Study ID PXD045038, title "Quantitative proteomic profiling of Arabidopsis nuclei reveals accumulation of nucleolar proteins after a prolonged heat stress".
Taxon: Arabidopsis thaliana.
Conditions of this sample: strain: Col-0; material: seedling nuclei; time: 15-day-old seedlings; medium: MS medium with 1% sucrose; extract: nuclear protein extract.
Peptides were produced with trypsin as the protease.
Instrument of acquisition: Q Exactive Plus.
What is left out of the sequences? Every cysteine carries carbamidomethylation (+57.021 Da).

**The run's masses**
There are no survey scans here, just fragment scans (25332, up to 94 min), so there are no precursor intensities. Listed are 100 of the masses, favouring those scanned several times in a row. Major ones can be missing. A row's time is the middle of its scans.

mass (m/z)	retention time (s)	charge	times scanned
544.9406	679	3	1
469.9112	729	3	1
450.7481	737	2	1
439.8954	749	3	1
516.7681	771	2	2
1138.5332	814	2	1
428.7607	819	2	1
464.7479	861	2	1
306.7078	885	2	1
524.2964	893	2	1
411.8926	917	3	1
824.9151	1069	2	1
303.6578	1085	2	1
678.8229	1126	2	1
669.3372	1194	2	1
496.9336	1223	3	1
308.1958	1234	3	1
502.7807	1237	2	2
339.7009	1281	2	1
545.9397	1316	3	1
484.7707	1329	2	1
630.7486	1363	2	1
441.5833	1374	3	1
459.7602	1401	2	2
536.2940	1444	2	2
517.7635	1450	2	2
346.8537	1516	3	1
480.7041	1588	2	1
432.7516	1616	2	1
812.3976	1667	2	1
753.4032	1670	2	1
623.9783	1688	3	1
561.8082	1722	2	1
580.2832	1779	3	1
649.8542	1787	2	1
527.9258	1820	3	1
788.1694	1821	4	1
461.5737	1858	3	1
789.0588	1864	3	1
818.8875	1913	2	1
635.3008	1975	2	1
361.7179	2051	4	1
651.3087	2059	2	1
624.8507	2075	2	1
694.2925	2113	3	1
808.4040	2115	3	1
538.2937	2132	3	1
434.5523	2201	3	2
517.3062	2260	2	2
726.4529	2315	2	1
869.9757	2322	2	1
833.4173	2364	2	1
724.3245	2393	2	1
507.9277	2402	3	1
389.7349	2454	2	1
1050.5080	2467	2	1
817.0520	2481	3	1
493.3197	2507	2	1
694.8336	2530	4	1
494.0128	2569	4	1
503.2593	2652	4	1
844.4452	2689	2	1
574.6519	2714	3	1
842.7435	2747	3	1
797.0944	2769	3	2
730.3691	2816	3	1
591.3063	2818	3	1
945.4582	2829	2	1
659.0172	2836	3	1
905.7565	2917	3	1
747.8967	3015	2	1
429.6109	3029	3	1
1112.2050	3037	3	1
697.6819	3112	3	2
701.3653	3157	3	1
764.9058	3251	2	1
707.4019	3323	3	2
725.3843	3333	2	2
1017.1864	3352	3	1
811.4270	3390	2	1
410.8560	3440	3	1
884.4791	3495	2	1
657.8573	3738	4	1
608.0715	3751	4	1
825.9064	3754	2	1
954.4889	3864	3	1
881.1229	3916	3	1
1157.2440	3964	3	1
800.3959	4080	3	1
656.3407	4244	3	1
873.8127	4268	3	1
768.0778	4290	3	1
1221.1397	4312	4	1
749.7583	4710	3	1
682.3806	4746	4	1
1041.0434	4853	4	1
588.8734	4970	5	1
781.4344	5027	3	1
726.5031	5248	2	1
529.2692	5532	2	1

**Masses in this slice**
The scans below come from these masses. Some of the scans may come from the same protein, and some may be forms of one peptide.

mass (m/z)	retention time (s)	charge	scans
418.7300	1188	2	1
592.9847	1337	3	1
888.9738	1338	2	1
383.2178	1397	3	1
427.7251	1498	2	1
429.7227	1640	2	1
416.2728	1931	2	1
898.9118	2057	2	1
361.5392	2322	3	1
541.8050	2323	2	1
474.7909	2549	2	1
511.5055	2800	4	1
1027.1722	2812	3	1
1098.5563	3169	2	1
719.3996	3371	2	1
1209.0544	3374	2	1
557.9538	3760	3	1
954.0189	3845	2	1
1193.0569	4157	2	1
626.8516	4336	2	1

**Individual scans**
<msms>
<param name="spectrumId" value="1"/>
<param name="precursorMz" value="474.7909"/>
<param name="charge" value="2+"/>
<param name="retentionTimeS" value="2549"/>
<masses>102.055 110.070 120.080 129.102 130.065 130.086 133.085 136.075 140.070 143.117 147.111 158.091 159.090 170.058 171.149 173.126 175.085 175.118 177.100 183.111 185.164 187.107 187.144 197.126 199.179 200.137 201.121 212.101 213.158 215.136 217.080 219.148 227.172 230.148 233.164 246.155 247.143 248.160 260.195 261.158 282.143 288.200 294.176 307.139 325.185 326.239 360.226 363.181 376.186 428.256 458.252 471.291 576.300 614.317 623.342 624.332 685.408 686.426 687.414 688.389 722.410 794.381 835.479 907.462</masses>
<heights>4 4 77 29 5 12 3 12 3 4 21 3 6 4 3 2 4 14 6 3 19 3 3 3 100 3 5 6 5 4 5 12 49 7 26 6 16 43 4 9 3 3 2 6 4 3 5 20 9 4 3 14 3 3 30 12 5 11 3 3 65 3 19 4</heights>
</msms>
Ion assignments: y1 +K (147.111), y2 +T (248.160), y3 +D (363.181), y5 +FL (623.342), y6 +V (722.410), y7 +L (835.479), b2 +IL (227.172), b3 +V (326.239), y1-H2O (129.102), y1-NH3 (130.086), y2-H2O (230.148), y4-H2O (458.252), a2 (199.179), int. LV-CO (185.164), int. LV (213.158), int. DT (217.080), int. VF-CO (219.148), int. FL-CO (233.164), int. VF (247.143), int. FL (261.158), int. LVF (360.226), imm. F (120.080)
Putative IDs:
* ILVFLDTK: very high, 99%
From: DEAD-box ATP-dependent RNA helicase 20 (RH20, Q9C718)

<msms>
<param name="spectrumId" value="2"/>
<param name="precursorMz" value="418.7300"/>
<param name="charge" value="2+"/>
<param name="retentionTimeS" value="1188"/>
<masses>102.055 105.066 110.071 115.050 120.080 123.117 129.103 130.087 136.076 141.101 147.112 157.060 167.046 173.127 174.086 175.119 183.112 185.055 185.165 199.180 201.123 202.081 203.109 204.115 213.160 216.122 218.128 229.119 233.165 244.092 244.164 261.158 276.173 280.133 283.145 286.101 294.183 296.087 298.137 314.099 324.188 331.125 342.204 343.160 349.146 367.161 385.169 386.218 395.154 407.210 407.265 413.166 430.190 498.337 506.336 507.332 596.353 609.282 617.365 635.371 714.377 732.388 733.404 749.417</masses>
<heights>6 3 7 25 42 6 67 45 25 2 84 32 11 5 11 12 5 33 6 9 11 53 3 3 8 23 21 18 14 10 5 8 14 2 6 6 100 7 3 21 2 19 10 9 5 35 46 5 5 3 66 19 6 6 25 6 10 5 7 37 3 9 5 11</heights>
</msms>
Ion assignments: y1 +K (147.112), y2 +F (294.183), y3 +I (407.265), y4 +V (506.336), y5 +E (635.371), y6 +N (749.417), b2 +SN (202.081), b3 +E (331.125), b4 +V (430.190), y1-H2O (129.103), y1-NH3 (130.087), y5-H2O (617.365), y6-NH3 (732.388), b2-NH3 (185.055), b3-NH3 (314.099), b4-NH3 (413.166), a2 (174.086), int. VI-CO (185.165), int. EV-CO (201.123), int. VI (213.160), int. EV (229.119), int. IF-CO (233.165), int. NE (244.092), int. IF (261.158), int. EVI-H2O (324.188), int. EVI (342.204), int. NEV (343.160), imm. E (102.055), imm. F (120.080)
Putative IDs:
* SNEVIFK: very high, 99%
From: T20H2.2 protein (T20H2.2, Q9LNU5)

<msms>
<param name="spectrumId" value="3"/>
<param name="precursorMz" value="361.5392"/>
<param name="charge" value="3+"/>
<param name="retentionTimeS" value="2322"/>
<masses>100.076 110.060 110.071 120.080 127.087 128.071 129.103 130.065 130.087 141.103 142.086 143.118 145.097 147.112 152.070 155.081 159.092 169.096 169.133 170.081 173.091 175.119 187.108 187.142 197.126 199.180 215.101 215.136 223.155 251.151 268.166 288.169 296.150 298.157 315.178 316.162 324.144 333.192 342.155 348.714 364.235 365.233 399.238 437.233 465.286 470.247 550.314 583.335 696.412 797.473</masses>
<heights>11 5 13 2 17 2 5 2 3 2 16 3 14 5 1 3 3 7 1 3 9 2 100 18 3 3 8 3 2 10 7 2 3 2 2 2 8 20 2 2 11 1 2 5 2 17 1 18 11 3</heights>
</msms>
Ion assignments: y1 +K (147.112), y2 +W (333.192), y3 +H (470.247), y4 +L (583.335), y5 +I (696.412), y5(2+) (348.714), y6 +T (797.473), y6(2+) (399.238), b2 +DV (215.101), y1-H2O (129.103), y1-NH3 (130.087), y2-NH3 (316.162), a2 (187.108), int. AT-CO (145.097), int. AT-H2O (155.081), int. AT (173.091), int. LH-CO (223.155), int. LH (251.151), int. HW-CO (296.150), int. HW (324.144), int. ILH (364.235), int. ILHW (550.314), imm. H (110.071), imm. W (159.092)
Putative IDs:
* DVATILHWK: very high, 99%
From: Beta carbonic anhydrase 1, chloroplastic (BCA1, P27140)

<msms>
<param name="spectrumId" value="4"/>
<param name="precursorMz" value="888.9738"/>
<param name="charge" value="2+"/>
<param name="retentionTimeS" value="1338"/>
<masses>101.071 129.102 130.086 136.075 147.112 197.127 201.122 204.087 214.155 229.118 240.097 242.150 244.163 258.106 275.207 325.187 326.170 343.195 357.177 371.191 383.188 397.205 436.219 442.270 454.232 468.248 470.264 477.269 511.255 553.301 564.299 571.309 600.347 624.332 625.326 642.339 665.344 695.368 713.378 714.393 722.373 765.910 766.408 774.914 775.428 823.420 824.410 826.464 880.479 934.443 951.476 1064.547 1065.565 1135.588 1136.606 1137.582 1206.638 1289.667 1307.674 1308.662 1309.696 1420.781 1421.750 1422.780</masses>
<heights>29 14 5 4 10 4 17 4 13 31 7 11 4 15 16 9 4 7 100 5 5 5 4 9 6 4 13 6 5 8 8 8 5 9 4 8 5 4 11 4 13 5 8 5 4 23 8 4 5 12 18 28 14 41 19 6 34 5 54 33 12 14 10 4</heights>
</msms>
Ion assignments: y1 +K (147.112), y2 +K (275.207), y4 +SD (477.269), y5 +S (564.299), y6 +T (665.344), y7 +G (722.373), y8 +T (823.420), y9 +Q (951.476), y10 +L (1064.547), y11 +A (1135.588), y12 +A (1206.638), y13 +T (1307.674), y14 +I (1420.781), y15(2+) +Q (774.914), b2 +VE (229.118), b3 +Q (357.177), b4 +I (470.264), b5 +T (571.309), b6 +A (642.339), b7 +A (713.378), b8 +L (826.464), y1-H2O (129.102), y1-NH3 (130.086), y9-NH3 (934.443), y13-H2O (1289.667), y15-H2O(2+) (765.910), y15-NH3(2+) (766.408), b5-H2O (553.301), b6-H2O (624.332), b6-NH3 (625.326), b7-H2O (695.368), a2 (201.122), int. QI-CO (214.155), int. EQ-H2O (240.097), int. QI (242.150), int. EQ (258.106), int. QIT-H2O (325.187), int. QIT (343.195), int. EQI (371.191), imm. Q (101.071)
Putative IDs:
* VEQITAALQTGTSSDKK: very high, 99%
From: Beta carbonic anhydrase 1, chloroplastic (BCA1, P27140)

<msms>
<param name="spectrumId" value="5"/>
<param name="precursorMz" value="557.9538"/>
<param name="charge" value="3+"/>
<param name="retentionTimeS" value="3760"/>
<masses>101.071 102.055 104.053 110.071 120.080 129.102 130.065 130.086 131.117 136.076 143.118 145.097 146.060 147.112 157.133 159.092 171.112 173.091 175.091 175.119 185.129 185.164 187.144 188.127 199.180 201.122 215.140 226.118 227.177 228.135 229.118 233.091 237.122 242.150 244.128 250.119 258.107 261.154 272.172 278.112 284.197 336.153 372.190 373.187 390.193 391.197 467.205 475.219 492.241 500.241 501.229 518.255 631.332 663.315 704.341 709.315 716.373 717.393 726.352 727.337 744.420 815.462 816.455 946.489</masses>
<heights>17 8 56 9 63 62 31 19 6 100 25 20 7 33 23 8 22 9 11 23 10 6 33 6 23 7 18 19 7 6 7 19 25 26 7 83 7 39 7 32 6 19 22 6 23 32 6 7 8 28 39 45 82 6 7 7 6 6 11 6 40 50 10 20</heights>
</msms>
Ion assignments: y1 +K (147.112), y2 +N (261.154), y3 +E (390.193), y4 +Q (518.255), y5 +L (631.332), y6 +L (744.420), y7 +A (815.462), y8 +M (946.489), b2 +NY (278.112), b3 +I (391.197), b4 +T (492.241), b6 +YA (726.352), y1-H2O (129.102), y1-NH3 (130.086), y2-NH3 (244.128), y3-H2O (372.190), y4-H2O (500.241), y4-NH3 (501.229), b3-H2O (373.187), b4-NH3 (475.219), b6-NH3 (709.315), a2 (250.119), int. AL-CO (157.133), int. AL (185.129), int. IT-CO (187.144), int. IT (215.140), int. LQ (242.150), int. QE (258.107), int. TYA (336.153), imm. Q (101.071), imm. E (102.055), imm. M (104.053), imm. Y (136.076)
Putative IDs:
* NYITYAMALLQENK: very high, 99%
From: T20H2.2 protein (T20H2.2, Q9LNU5)

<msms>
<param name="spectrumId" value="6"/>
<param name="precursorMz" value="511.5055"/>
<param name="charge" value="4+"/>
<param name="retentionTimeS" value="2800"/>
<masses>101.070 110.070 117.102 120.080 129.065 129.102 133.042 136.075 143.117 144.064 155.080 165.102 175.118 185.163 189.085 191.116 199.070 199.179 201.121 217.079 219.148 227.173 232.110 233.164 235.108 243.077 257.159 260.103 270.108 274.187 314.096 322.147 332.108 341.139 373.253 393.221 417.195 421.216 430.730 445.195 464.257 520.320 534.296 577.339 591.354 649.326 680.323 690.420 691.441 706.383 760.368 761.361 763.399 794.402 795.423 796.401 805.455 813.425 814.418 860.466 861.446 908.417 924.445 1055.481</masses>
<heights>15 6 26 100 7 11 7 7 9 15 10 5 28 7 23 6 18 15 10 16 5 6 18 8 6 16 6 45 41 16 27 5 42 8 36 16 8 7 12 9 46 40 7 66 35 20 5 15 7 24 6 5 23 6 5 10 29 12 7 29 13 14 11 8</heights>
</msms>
Ion assignments: y1 +R (175.118), y2 +V (274.187), y3 +V (373.253), y4 +F (520.320), y5 +A (591.354), y6 +D (706.383), y7 +G (763.399), y8 +P (860.466), y8(2+) (430.730), b2 +VC (260.103), b6 (680.323), b8 +LD (908.417), b9 +F (1055.481), y2-NH3 (257.159), a2 (232.110), int. PGD (270.108), int. PSH (322.147), int. PSHV (421.216), int. PSHVL (534.296), int. PSHVLD (649.326), imm. Q (101.070), imm. H (110.070), imm. F (120.080), imm. C(cam) (133.042)
Putative IDs:
* VCPSHVLDFQPGDAFVVR: high, 90%
From: Beta carbonic anhydrase 1, chloroplastic (BCA1, P27140)
Probably co-isolated: DTDILAAFR (2+), giving b2 (217.079), b3 (332.108), y3 (393.221), y4 (464.257), y5 (577.339), y6 (690.420), y7 (805.455)

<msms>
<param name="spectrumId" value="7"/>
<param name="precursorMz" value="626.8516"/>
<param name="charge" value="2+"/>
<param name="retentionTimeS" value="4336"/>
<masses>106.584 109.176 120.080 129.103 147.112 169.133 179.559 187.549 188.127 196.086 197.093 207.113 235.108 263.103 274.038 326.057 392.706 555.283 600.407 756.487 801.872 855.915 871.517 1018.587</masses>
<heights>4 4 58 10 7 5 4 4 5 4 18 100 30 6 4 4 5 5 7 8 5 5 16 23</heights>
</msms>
Ion assignments: y1 +K (147.112), y5 (600.407), y7 +GV (756.487), y8 +D (871.517), y9 +F (1018.587), b2 +SF (235.108), y1-H2O (129.103), a2 (207.113), int. FD (263.103), imm. F (120.080)
Putative IDs:
* SFFDGVLNLLK: very high, 99%
From: Glucose-methanol-choline oxidoreductase N-terminal domain-containing protein (At3g56060, A0A5S9XLF4)

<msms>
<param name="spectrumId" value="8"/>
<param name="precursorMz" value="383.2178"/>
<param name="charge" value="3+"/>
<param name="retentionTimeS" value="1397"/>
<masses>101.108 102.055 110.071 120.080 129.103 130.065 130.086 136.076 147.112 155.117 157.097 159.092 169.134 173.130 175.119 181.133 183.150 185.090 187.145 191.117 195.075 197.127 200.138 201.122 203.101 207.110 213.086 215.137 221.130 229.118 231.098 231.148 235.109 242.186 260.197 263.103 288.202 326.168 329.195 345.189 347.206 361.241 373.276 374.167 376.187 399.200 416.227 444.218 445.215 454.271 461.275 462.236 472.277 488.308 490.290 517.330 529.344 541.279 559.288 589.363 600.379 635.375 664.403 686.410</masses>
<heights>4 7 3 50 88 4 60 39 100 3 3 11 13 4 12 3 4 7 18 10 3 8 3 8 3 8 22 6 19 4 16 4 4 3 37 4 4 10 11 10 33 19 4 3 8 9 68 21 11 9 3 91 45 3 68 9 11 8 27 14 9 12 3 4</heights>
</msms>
Ion assignments: y1 +K (147.112), y2 +I (260.197), y3 +T (361.241), y4 +E (490.290), y5 +V (589.363), y6 +P (686.410), b2 +KA (200.138), b3 +F (347.206), b4 +D (462.236), b5 +P (559.288), y1-H2O (129.103), y1-NH3 (130.086), y2-H2O (242.186), y4-H2O (472.277), b3-H2O (329.195), b4-H2O (444.218), b4-NH3 (445.215), b5-H2O (541.279), a1 (101.108), int. PV-CO (169.134), int. DP-CO (185.090), int. TI-CO (187.145), int. PV (197.127), int. VE-CO (201.122), int. ET-CO (203.101), int. DP (213.086), int. TI (215.137), int. VE (229.118), int. ET (231.098), int. FD-CO (235.109), int. FD (263.103), int. PVE (326.168), imm. E (102.055), imm. F (120.080)
Putative IDs:
* KAFDPVETIK: very high, 99%
From: Beta carbonic anhydrase 1, chloroplastic (BCA1, P27140)

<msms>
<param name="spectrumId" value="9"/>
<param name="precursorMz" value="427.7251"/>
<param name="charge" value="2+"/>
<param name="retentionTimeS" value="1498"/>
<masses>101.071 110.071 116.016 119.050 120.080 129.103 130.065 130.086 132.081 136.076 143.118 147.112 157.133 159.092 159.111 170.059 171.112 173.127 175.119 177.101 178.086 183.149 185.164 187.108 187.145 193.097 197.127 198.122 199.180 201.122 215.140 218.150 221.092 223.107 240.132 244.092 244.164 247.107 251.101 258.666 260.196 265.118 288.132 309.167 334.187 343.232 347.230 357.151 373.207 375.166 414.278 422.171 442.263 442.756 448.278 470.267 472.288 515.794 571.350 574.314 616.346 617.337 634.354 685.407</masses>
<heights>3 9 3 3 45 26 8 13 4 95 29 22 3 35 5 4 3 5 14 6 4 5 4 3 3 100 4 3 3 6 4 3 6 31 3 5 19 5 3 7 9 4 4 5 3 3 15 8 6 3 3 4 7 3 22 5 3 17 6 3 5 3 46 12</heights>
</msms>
Ion assignments: y1 +K (147.112), y2 +L (260.196), y3 +S (347.230), y4 +T (448.278), y5 +W (634.354), b2 +GY (221.092), y1-H2O (129.103), y1-NH3 (130.086), y5-H2O (616.346), y5-NH3 (617.337), y5-NH3(2+) (309.167), a2 (193.097), int. SL-CO (173.127), int. SL (201.122), int. WT (288.132), int. WTS (375.166), imm. Y (136.076), imm. W (159.092)
Putative IDs:
* GYWTSLK: very high, 99%
From: Large ribosomal subunit protein bL32c (rpl32, P61847)

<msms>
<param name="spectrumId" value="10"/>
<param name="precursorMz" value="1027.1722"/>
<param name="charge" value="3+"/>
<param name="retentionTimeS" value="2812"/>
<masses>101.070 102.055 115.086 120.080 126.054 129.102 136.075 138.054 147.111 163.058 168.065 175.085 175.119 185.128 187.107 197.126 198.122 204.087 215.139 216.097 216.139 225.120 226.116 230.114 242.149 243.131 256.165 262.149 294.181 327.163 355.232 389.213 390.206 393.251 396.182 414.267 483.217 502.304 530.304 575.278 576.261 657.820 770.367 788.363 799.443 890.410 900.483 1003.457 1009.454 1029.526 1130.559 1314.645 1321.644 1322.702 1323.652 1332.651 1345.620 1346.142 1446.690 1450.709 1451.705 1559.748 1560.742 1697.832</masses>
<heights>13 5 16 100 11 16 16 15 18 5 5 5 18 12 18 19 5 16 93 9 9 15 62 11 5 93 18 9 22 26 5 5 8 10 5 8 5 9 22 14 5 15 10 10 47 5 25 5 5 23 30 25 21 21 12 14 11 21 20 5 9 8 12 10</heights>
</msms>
Ion assignments: nothing assigned
Putative IDs: not identified

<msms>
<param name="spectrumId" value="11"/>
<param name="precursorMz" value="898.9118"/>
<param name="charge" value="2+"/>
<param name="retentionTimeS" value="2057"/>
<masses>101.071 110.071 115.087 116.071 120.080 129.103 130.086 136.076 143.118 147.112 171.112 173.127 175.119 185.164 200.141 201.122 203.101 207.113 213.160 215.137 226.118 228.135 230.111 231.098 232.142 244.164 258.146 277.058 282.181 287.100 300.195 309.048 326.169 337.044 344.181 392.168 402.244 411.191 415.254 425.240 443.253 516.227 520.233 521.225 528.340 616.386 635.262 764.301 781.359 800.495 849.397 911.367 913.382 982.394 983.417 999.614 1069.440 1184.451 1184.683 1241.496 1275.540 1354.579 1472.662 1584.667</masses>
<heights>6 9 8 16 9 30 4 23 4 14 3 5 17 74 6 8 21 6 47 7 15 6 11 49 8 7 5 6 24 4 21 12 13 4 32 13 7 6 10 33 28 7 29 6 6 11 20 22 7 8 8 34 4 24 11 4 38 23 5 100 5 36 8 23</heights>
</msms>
Ion assignments: y1 +R (175.119), y2 +G (232.142), y3 +C (392.168), y4 +Q (520.233), y5 +D (635.262), y6 +E (764.301), y7 +F (911.367), y8 +A (982.394), y9 +S (1069.440), y10 +D (1184.451), y11 +G (1241.496), y12 +L (1354.579), y14 +SE[Methyl] (1584.667), b2 +VI (213.160), b3 +S (300.195), b4 +E[Methyl] (443.253), b3-H2O (282.181), b4-H2O (425.240), a2 (185.164), a4 (415.254), int. LG-CO (143.118), int. LG (171.112), int. IS-CO (173.127), int. IS (201.122), int. SE[Methyl]-CO (203.101), int. SE[Methyl] (231.098), int. ISE[Methyl]-H2O (326.169), int. ISE[Methyl] (344.181), imm. Q (101.071), imm. F (120.080)
Putative IDs:
* VISE[Methyl]LGDSAFEDQCGR: high, 90%
From: Beta carbonic anhydrase 1, chloroplastic (BCA1, P27140)

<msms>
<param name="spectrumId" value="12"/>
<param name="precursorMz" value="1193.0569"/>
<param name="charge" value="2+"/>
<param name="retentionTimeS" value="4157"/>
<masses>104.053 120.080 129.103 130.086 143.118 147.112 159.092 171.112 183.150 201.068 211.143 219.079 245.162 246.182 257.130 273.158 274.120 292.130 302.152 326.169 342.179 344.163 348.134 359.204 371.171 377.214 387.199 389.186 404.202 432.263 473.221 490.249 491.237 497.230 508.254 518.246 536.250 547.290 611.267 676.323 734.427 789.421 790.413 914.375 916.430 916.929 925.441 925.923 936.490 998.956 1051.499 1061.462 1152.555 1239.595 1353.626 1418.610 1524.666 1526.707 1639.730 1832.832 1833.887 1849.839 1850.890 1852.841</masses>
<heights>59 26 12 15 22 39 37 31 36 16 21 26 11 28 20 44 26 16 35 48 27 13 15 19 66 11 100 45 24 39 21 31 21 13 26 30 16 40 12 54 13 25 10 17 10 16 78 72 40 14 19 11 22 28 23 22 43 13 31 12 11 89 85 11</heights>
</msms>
Ion assignments: y1 +K (147.112), y2 +V (246.182), y3 +W (432.263), y4 +D (547.290), y5 +E (676.323), y6 +I (789.421), y7 +F (936.490), y8 +D (1051.499), y9 +T (1152.555), y10 +S (1239.595), y11 +N (1353.626), y14 +DGN (1639.730), y16 +PL (1849.839), y16(2+) (925.441), y17(2+) +F (998.956), b2 +GL (171.112), b3 +M (302.152), b4 +S (389.186), b5 +F (536.250), y1-H2O (129.103), y1-NH3 (130.086), y16-NH3 (1832.832), y16-H2O(2+) (916.430), y16-NH3(2+) (916.929), b4-H2O (371.171), b5-H2O (518.246), a2 (143.118), a5 (508.254), int. PL-CO (183.150), int. MS-H2O (201.068), int. PL (211.143), int. MS (219.079), int. PLD (326.169), imm. M (104.053), imm. F (120.080), imm. W (159.092)
Putative IDs:
* GLMSFPLDGNNSTDFIEDWVK: very high, 99%
From: Beta carbonic anhydrase 1, chloroplastic (BCA1, P27140) (or a close relative)

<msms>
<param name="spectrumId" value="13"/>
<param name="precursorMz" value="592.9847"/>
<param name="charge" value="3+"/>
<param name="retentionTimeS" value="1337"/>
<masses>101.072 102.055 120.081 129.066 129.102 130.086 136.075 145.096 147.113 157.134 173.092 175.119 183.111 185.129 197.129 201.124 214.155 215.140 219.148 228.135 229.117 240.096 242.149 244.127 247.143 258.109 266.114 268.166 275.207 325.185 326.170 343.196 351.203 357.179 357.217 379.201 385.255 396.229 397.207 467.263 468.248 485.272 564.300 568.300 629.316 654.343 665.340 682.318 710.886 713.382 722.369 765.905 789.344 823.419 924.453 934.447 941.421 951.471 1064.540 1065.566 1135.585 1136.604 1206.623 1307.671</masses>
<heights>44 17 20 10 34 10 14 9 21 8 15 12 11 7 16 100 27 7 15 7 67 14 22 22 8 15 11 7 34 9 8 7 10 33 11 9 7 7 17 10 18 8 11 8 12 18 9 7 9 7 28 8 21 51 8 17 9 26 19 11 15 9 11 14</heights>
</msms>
The same neutral mass as scan 4, in a different charge state and at about the same time. Recurring here: scan 4's y6, y7, y8, y9, y10, y11, y12 and y13.
Ion assignments: y1 +K (147.113), y2 +K (275.207), y5 +SSD (564.300), y6 +T (665.340), y7 +G (722.369), y8 +T (823.419), y9 +Q (951.471), y10 +L (1064.540), y11 +A (1135.585), y11(2+) (568.300), y12 +A (1206.623), y13 +T (1307.671), y13(2+) (654.343), y14(2+) +I (710.886), b2 +VE (229.117), b3 +Q (357.179), b7 (713.382), y1-H2O (129.102), y1-NH3 (130.086), y9-NH3 (934.447), y15-H2O(2+) (765.905), a2 (201.124), int. TA-CO (145.096), int. AL-CO (157.134), int. TA (173.092), int. AL (185.129), int. IT-H2O (197.129), int. QI-CO (214.155), int. IT (215.140), int. EQ-H2O (240.096), int. QI (242.149), int. DK (244.127), int. EQ (258.109), int. QIT-H2O (325.185), int. QIT (343.196), imm. Q (101.072), imm. E (102.055)
Putative IDs:
* VEQITAALQTGTSSDKK: very high, 99%
From: Beta carbonic anhydrase 1, chloroplastic (BCA1, P27140)

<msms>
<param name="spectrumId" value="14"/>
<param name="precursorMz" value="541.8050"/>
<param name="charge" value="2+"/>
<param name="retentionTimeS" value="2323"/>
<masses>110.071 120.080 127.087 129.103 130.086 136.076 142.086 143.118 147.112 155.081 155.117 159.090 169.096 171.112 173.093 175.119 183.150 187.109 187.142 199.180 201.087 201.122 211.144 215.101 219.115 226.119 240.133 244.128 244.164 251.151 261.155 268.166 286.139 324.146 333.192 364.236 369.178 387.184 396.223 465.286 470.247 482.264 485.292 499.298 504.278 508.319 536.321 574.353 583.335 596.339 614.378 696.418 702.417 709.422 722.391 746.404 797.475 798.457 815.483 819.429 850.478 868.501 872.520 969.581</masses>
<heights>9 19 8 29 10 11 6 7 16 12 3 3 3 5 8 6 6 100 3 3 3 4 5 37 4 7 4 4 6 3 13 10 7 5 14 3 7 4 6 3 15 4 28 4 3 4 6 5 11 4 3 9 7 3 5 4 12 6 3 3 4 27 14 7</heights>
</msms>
The same neutral mass as scan 3, in a different charge state and at about the same time. Recurring here: that scan's b2, y1, y2, y3, y4, y5 and y6.
Ion assignments: y1 +K (147.112), y2 +W (333.192), y3 +H (470.247), y4 +L (583.335), y5 +I (696.418), y6 +T (797.475), y7 +A (868.501), b2 +DV (215.101), b3 +A (286.139), b4 +T (387.184), y1-H2O (129.103), y1-NH3 (130.086), y7-H2O (850.478), b4-H2O (369.178), b5-H2O (482.264), a2 (187.109), int. VA-CO (143.118), int. AT-H2O (155.081), int. VA (171.112), int. AT (173.093), int. LH (251.151), int. HW (324.146), int. ILH (364.236), imm. H (110.071), imm. W (159.090)
Putative IDs:
* DVATILHWK: very high, 99%
From: Beta carbonic anhydrase 1, chloroplastic (BCA1, P27140)
Probably co-isolated: IPGIQSLINK (2+), giving b2 (211.144), y2 (261.155), b3 (268.166), y5 (574.353), b6 (596.339), y6 (702.417), b7 (709.422), y8 (872.520)

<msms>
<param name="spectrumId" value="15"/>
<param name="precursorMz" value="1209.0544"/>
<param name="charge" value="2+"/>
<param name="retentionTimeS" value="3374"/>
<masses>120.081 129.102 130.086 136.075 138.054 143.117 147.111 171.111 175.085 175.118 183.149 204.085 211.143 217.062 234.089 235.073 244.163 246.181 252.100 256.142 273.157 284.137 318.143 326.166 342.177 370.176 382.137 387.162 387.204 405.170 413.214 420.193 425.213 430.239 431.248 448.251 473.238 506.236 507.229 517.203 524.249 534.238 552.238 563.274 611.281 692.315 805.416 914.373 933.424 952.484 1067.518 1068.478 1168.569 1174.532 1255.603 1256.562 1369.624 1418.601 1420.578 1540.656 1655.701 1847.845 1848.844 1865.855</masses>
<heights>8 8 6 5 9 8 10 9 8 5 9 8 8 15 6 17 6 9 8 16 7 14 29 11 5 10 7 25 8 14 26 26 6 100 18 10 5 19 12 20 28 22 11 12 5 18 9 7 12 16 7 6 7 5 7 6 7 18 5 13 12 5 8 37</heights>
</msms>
Compared with scan 12, this peptide measures about 31.99 Da heavier. The peaks in common include scan 12's b2, y1 and y2.
Ion assignments: y1 +K (147.111), y2 +V (246.181), y3 +W[Oxidation] (448.251), y4 +D (563.274), y5 +E (692.315), y6 +I (805.416), y7 +F (952.484), y8 +D (1067.518), y9 +T (1168.569), y10 +S (1255.603), y11 +N (1369.624), y13 +GN (1540.656), y14 +D (1655.701), y16 +PL (1865.855), y16(2+) (933.424), b2 +GL (171.111), b3 +M[Oxidation] (318.143), b4 +S (405.170), b5 +F (552.238), y1-H2O (129.102), y1-NH3 (130.086), y3-H2O (430.239), y16-H2O (1847.845), y16-NH3 (1848.844), b4-H2O (387.162), b5-H2O (534.238), a2 (143.117), a5 (524.249), int. PLD (326.166), int. M[Oxidation]SF (382.137), int. FPLD (473.238), imm. F (120.081)
Putative IDs:
* GLM[Oxidation]SFPLDGNNSTDFIEDW[Oxidation]VK: high, 90%
From: Beta carbonic anhydrase 1, chloroplastic (BCA1, P27140) (or a close relative)

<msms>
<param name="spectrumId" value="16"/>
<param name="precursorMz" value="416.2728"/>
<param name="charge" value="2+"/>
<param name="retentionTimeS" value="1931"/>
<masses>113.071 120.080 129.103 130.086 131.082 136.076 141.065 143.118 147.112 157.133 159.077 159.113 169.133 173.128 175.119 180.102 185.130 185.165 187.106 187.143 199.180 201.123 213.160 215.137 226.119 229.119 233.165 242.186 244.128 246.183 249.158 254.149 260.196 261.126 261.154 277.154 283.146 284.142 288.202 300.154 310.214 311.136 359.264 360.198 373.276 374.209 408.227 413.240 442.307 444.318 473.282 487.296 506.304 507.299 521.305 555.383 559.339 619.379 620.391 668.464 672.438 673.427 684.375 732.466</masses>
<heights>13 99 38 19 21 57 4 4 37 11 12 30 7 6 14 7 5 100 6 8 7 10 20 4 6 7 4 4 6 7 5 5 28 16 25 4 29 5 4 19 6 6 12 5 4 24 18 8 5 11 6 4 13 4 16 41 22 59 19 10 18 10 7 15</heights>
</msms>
Ion assignments: y1 +K (147.112), y2 +V (246.183), y3 +L (359.264), y4 +M[Oxidation] (506.304), y5 +I (619.379), y6 +I (732.466), b2 +VI (213.160), b4 +IM[Oxidation] (473.282), y1-H2O (129.103), y1-NH3 (130.086), y5-CH4SO (555.383), a2 (185.165), int. M[Oxidation]LV (360.198), int. IIM[Oxidation] (374.209), int. IIM[Oxidation]L (487.296)
Putative IDs:
* VIIM[Oxidation]LVK: very high, 99%
From: 6-phosphogluconate dehydrogenase, decarboxylating 2 (PGD2, Q9FWA3)

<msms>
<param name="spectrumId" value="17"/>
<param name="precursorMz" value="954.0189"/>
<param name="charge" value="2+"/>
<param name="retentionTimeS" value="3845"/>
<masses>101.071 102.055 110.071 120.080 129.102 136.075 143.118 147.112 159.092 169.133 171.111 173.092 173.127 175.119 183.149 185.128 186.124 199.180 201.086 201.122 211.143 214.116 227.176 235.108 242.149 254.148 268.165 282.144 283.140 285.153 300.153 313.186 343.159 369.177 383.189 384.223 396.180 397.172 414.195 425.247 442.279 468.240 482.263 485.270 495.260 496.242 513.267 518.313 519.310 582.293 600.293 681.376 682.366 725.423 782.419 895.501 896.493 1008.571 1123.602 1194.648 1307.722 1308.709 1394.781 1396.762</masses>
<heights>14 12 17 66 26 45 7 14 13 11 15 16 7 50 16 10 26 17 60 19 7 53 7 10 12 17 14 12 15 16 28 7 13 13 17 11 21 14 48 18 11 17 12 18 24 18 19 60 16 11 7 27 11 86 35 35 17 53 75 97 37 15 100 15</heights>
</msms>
Ion assignments: y1 +R (175.119), y4 +PFV (518.313), y5 +Y (681.376), y6 +T (782.419), y7 +L (895.501), y8 +L (1008.571), y9 +N[Deamidated] (1123.602), y10 +A (1194.648), y11 +L (1307.722), y12 +S (1394.781), b2 +EA (201.086), b3 +V (300.153), b4 +N (414.195), b5 +V (513.267), b6 +S (600.293), b3-H2O (282.144), b4-H2O (396.180), b4-NH3 (397.172), b5-H2O (495.260), b5-NH3 (496.242), b6-H2O (582.293), a1 (102.055), a2 (173.092), a5 (485.270), int. AV-CO (143.118), int. AV (171.111), int. SL-CO (173.127), int. LA (185.128), int. VN-CO (186.124), int. LL-CO (199.180), int. SL (201.122), int. VN (214.116), int. LL (227.176), int. AVN (285.153), int. VNV (313.186), int. AVNV (384.223), imm. F (120.080), imm. Y (136.075)
Putative IDs:
* EAVNVSLAN[Deamidated]LLTYPFVR: very high, 99%
From: Beta carbonic anhydrase 1, chloroplastic (BCA1, P27140) (or a close relative)

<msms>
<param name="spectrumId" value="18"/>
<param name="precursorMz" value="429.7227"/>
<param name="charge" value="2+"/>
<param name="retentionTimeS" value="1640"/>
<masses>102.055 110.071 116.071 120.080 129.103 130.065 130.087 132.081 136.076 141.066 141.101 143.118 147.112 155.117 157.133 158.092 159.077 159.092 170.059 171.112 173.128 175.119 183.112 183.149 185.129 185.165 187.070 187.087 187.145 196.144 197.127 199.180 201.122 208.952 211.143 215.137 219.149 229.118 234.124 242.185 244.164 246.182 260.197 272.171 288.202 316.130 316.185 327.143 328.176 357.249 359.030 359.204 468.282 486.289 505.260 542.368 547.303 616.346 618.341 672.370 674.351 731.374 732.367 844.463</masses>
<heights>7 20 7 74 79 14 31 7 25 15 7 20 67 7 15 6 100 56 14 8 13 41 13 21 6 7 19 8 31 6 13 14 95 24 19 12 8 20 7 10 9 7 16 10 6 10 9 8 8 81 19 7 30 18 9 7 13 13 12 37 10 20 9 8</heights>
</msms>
Ion assignments: y1 +K (147.112), y2 +L (260.197), y3 +P (357.249), y4 +E (486.289), y5 +W (672.370), b2 +DA (187.070), y1-H2O (129.103), y1-NH3 (130.087), y2-H2O (242.185), y4-H2O (468.282), y5-NH3(2+) (328.176), a2 (159.077), imm. E (102.055), imm. W (159.092)
Putative IDs:
* DAWEPLK: very high, 98%
From: T20H2.2 protein (T20H2.2, Q9LNU5)

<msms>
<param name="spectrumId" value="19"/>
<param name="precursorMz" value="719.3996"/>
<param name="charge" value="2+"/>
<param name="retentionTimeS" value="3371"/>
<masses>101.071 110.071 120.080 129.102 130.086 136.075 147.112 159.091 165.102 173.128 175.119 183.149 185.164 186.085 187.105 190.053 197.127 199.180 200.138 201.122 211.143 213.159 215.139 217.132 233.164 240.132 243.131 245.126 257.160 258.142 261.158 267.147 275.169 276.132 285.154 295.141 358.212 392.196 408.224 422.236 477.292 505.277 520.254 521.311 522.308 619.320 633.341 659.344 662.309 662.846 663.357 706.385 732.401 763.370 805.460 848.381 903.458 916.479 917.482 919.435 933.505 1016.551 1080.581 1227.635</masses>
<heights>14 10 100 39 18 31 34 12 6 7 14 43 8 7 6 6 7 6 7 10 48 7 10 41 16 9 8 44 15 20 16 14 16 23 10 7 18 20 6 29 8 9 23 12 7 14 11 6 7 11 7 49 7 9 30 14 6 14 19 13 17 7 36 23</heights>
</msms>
Ion assignments: y1 +K (147.112), y2 +Q (275.169), y3 +F (422.236), y4 +V (521.311), y6 +GQ (706.385), y7 +V (805.460), y8 +Q (933.505), y9 +F (1080.581), y10 +F (1227.635), y11(2+) +P (662.846), b2 +LP (211.143), b3 +F (358.212), b4 +F (505.277), b5 +Q (633.341), b6 +V (732.401), b8 +GQ (917.482), b9 +V (1016.551), y1-H2O (129.102), y1-NH3 (130.086), y2-H2O (257.160), y2-NH3 (258.142), y8-NH3 (916.479), a2 (183.149), int. GQ (186.085), int. PF-CO (217.132), int. PF (245.126), int. FF-CO (267.147), int. FQ (276.132), int. QVG (285.154), int. FF (295.141), int. PFF (392.196), int. PFFQ (520.254), int. PFFQV (619.320), imm. Q (101.071), imm. F (120.080)
Putative IDs:
* LPFFQVGQVFQK: very high, 99%
From: Probable plastid-lipid-associated protein 10, chloroplastic (PAP10, Q8W4F1)

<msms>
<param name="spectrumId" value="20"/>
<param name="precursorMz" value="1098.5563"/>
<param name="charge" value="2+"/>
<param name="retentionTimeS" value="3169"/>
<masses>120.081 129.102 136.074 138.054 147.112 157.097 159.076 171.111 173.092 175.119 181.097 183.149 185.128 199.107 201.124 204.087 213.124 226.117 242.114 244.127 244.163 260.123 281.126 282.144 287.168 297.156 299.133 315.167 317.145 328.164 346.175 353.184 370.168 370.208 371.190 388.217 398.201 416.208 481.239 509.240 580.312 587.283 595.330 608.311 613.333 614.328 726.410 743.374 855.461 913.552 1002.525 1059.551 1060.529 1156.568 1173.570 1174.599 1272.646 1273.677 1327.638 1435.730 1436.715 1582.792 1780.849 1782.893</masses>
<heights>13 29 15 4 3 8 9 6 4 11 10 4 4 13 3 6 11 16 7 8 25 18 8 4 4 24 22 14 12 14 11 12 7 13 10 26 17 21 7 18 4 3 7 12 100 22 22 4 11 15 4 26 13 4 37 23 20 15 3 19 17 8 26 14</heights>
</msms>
Ion assignments: y1 +K (147.112), y2 +P (244.163), y4 +GS (388.217), y7 +PGA (613.333), y8 +L (726.410), y9 +E (855.461), y10 +F (1002.525), y11 +G (1059.551), y12 +N (1173.570), y13 +V (1272.646), y14 +Y (1435.730), y15 +F (1582.792), b2 +GV (157.097), b3 +S (244.127), b4 +A (315.167), b5 +T (416.208), y4-H2O (370.208), y4-NH3 (371.190), y7-H2O (595.330), y12-NH3 (1156.568), b3-H2O (226.117), b4-H2O (297.156), b5-H2O (398.201), b8-H2O (743.374), a2 (129.102), a4 (287.168), int. SA (159.076), int. TP-CO (171.111), int. AT (173.092), int. TP-H2O (181.097), int. TP (199.107), int. GSP (242.114), int. SAT (260.123), int. PTF-H2O (328.164), int. PTF (346.175), int. PGAGS (370.168), int. PTFY (509.240), imm. F (120.081), imm. Y (136.074)
Putative IDs:
* GVSATPTFYVNGFELPGAGSPK: very high, 99%
From: T20H2.2 protein (T20H2.2, Q9LNU5)

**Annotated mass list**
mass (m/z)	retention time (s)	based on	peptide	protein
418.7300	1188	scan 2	SNEVIFK	T20H2.2
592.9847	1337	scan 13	VEQITAALQTGTSSDKK	BCA1
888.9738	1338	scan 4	VEQITAALQTGTSSDKK	BCA1
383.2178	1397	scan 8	KAFDPVETIK	BCA1
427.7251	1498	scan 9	GYWTSLK	rpl32
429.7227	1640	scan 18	DAWEPLK	T20H2.2
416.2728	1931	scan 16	VIIM[Oxidation]LVK	PGD2
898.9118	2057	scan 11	VISE[Methyl]LGDSAFEDQCGR	BCA1
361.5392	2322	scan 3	DVATILHWK	BCA1
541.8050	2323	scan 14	DVATILHWK	BCA1
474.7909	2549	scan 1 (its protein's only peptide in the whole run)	ILVFLDTK	RH20 (rests on one peptide)
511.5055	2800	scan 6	VCPSHVLDFQPGDAFVVR	BCA1
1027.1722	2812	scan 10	no label	-
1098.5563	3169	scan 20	GVSATPTFYVNGFELPGAGSPK	T20H2.2
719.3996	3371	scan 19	LPFFQVGQVFQK	PAP10
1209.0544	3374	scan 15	GLM[Oxidation]SFPLDGNNSTDFIEDW[Oxidation]VK	BCA1 (or a close relative)
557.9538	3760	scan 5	NYITYAMALLQENK	T20H2.2
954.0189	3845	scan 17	EAVNVSLAN[Deamidated]LLTYPFVR	BCA1 (or a close relative)
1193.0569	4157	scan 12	GLMSFPLDGNNSTDFIEDWVK	BCA1 (or a close relative)
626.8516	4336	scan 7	SFFDGVLNLLK	Glucose-methanol-choline oxidoreductase N-terminal domain-containing protein (A0A5S9XLF4)

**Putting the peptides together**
- Scans 2, 5, 18 and 20: 4 peptides of T20H2.2 protein (T20H2.2, Q9LNU5). These scans cover residues 58-64, 178-199 and 254-274 of its 538 residues.
- Scans 3, 4, 6, 8, 11, 12, 13, 14, 15 and 17: 7 peptides of Beta carbonic anhydrase 1, chloroplastic (BCA1, P27140). These scans cover residues 108-133, 172-189, 235-255, 264-279, 283-299 and 338-346 of its 347 residues. 2 of the peptides could also come from a close relative.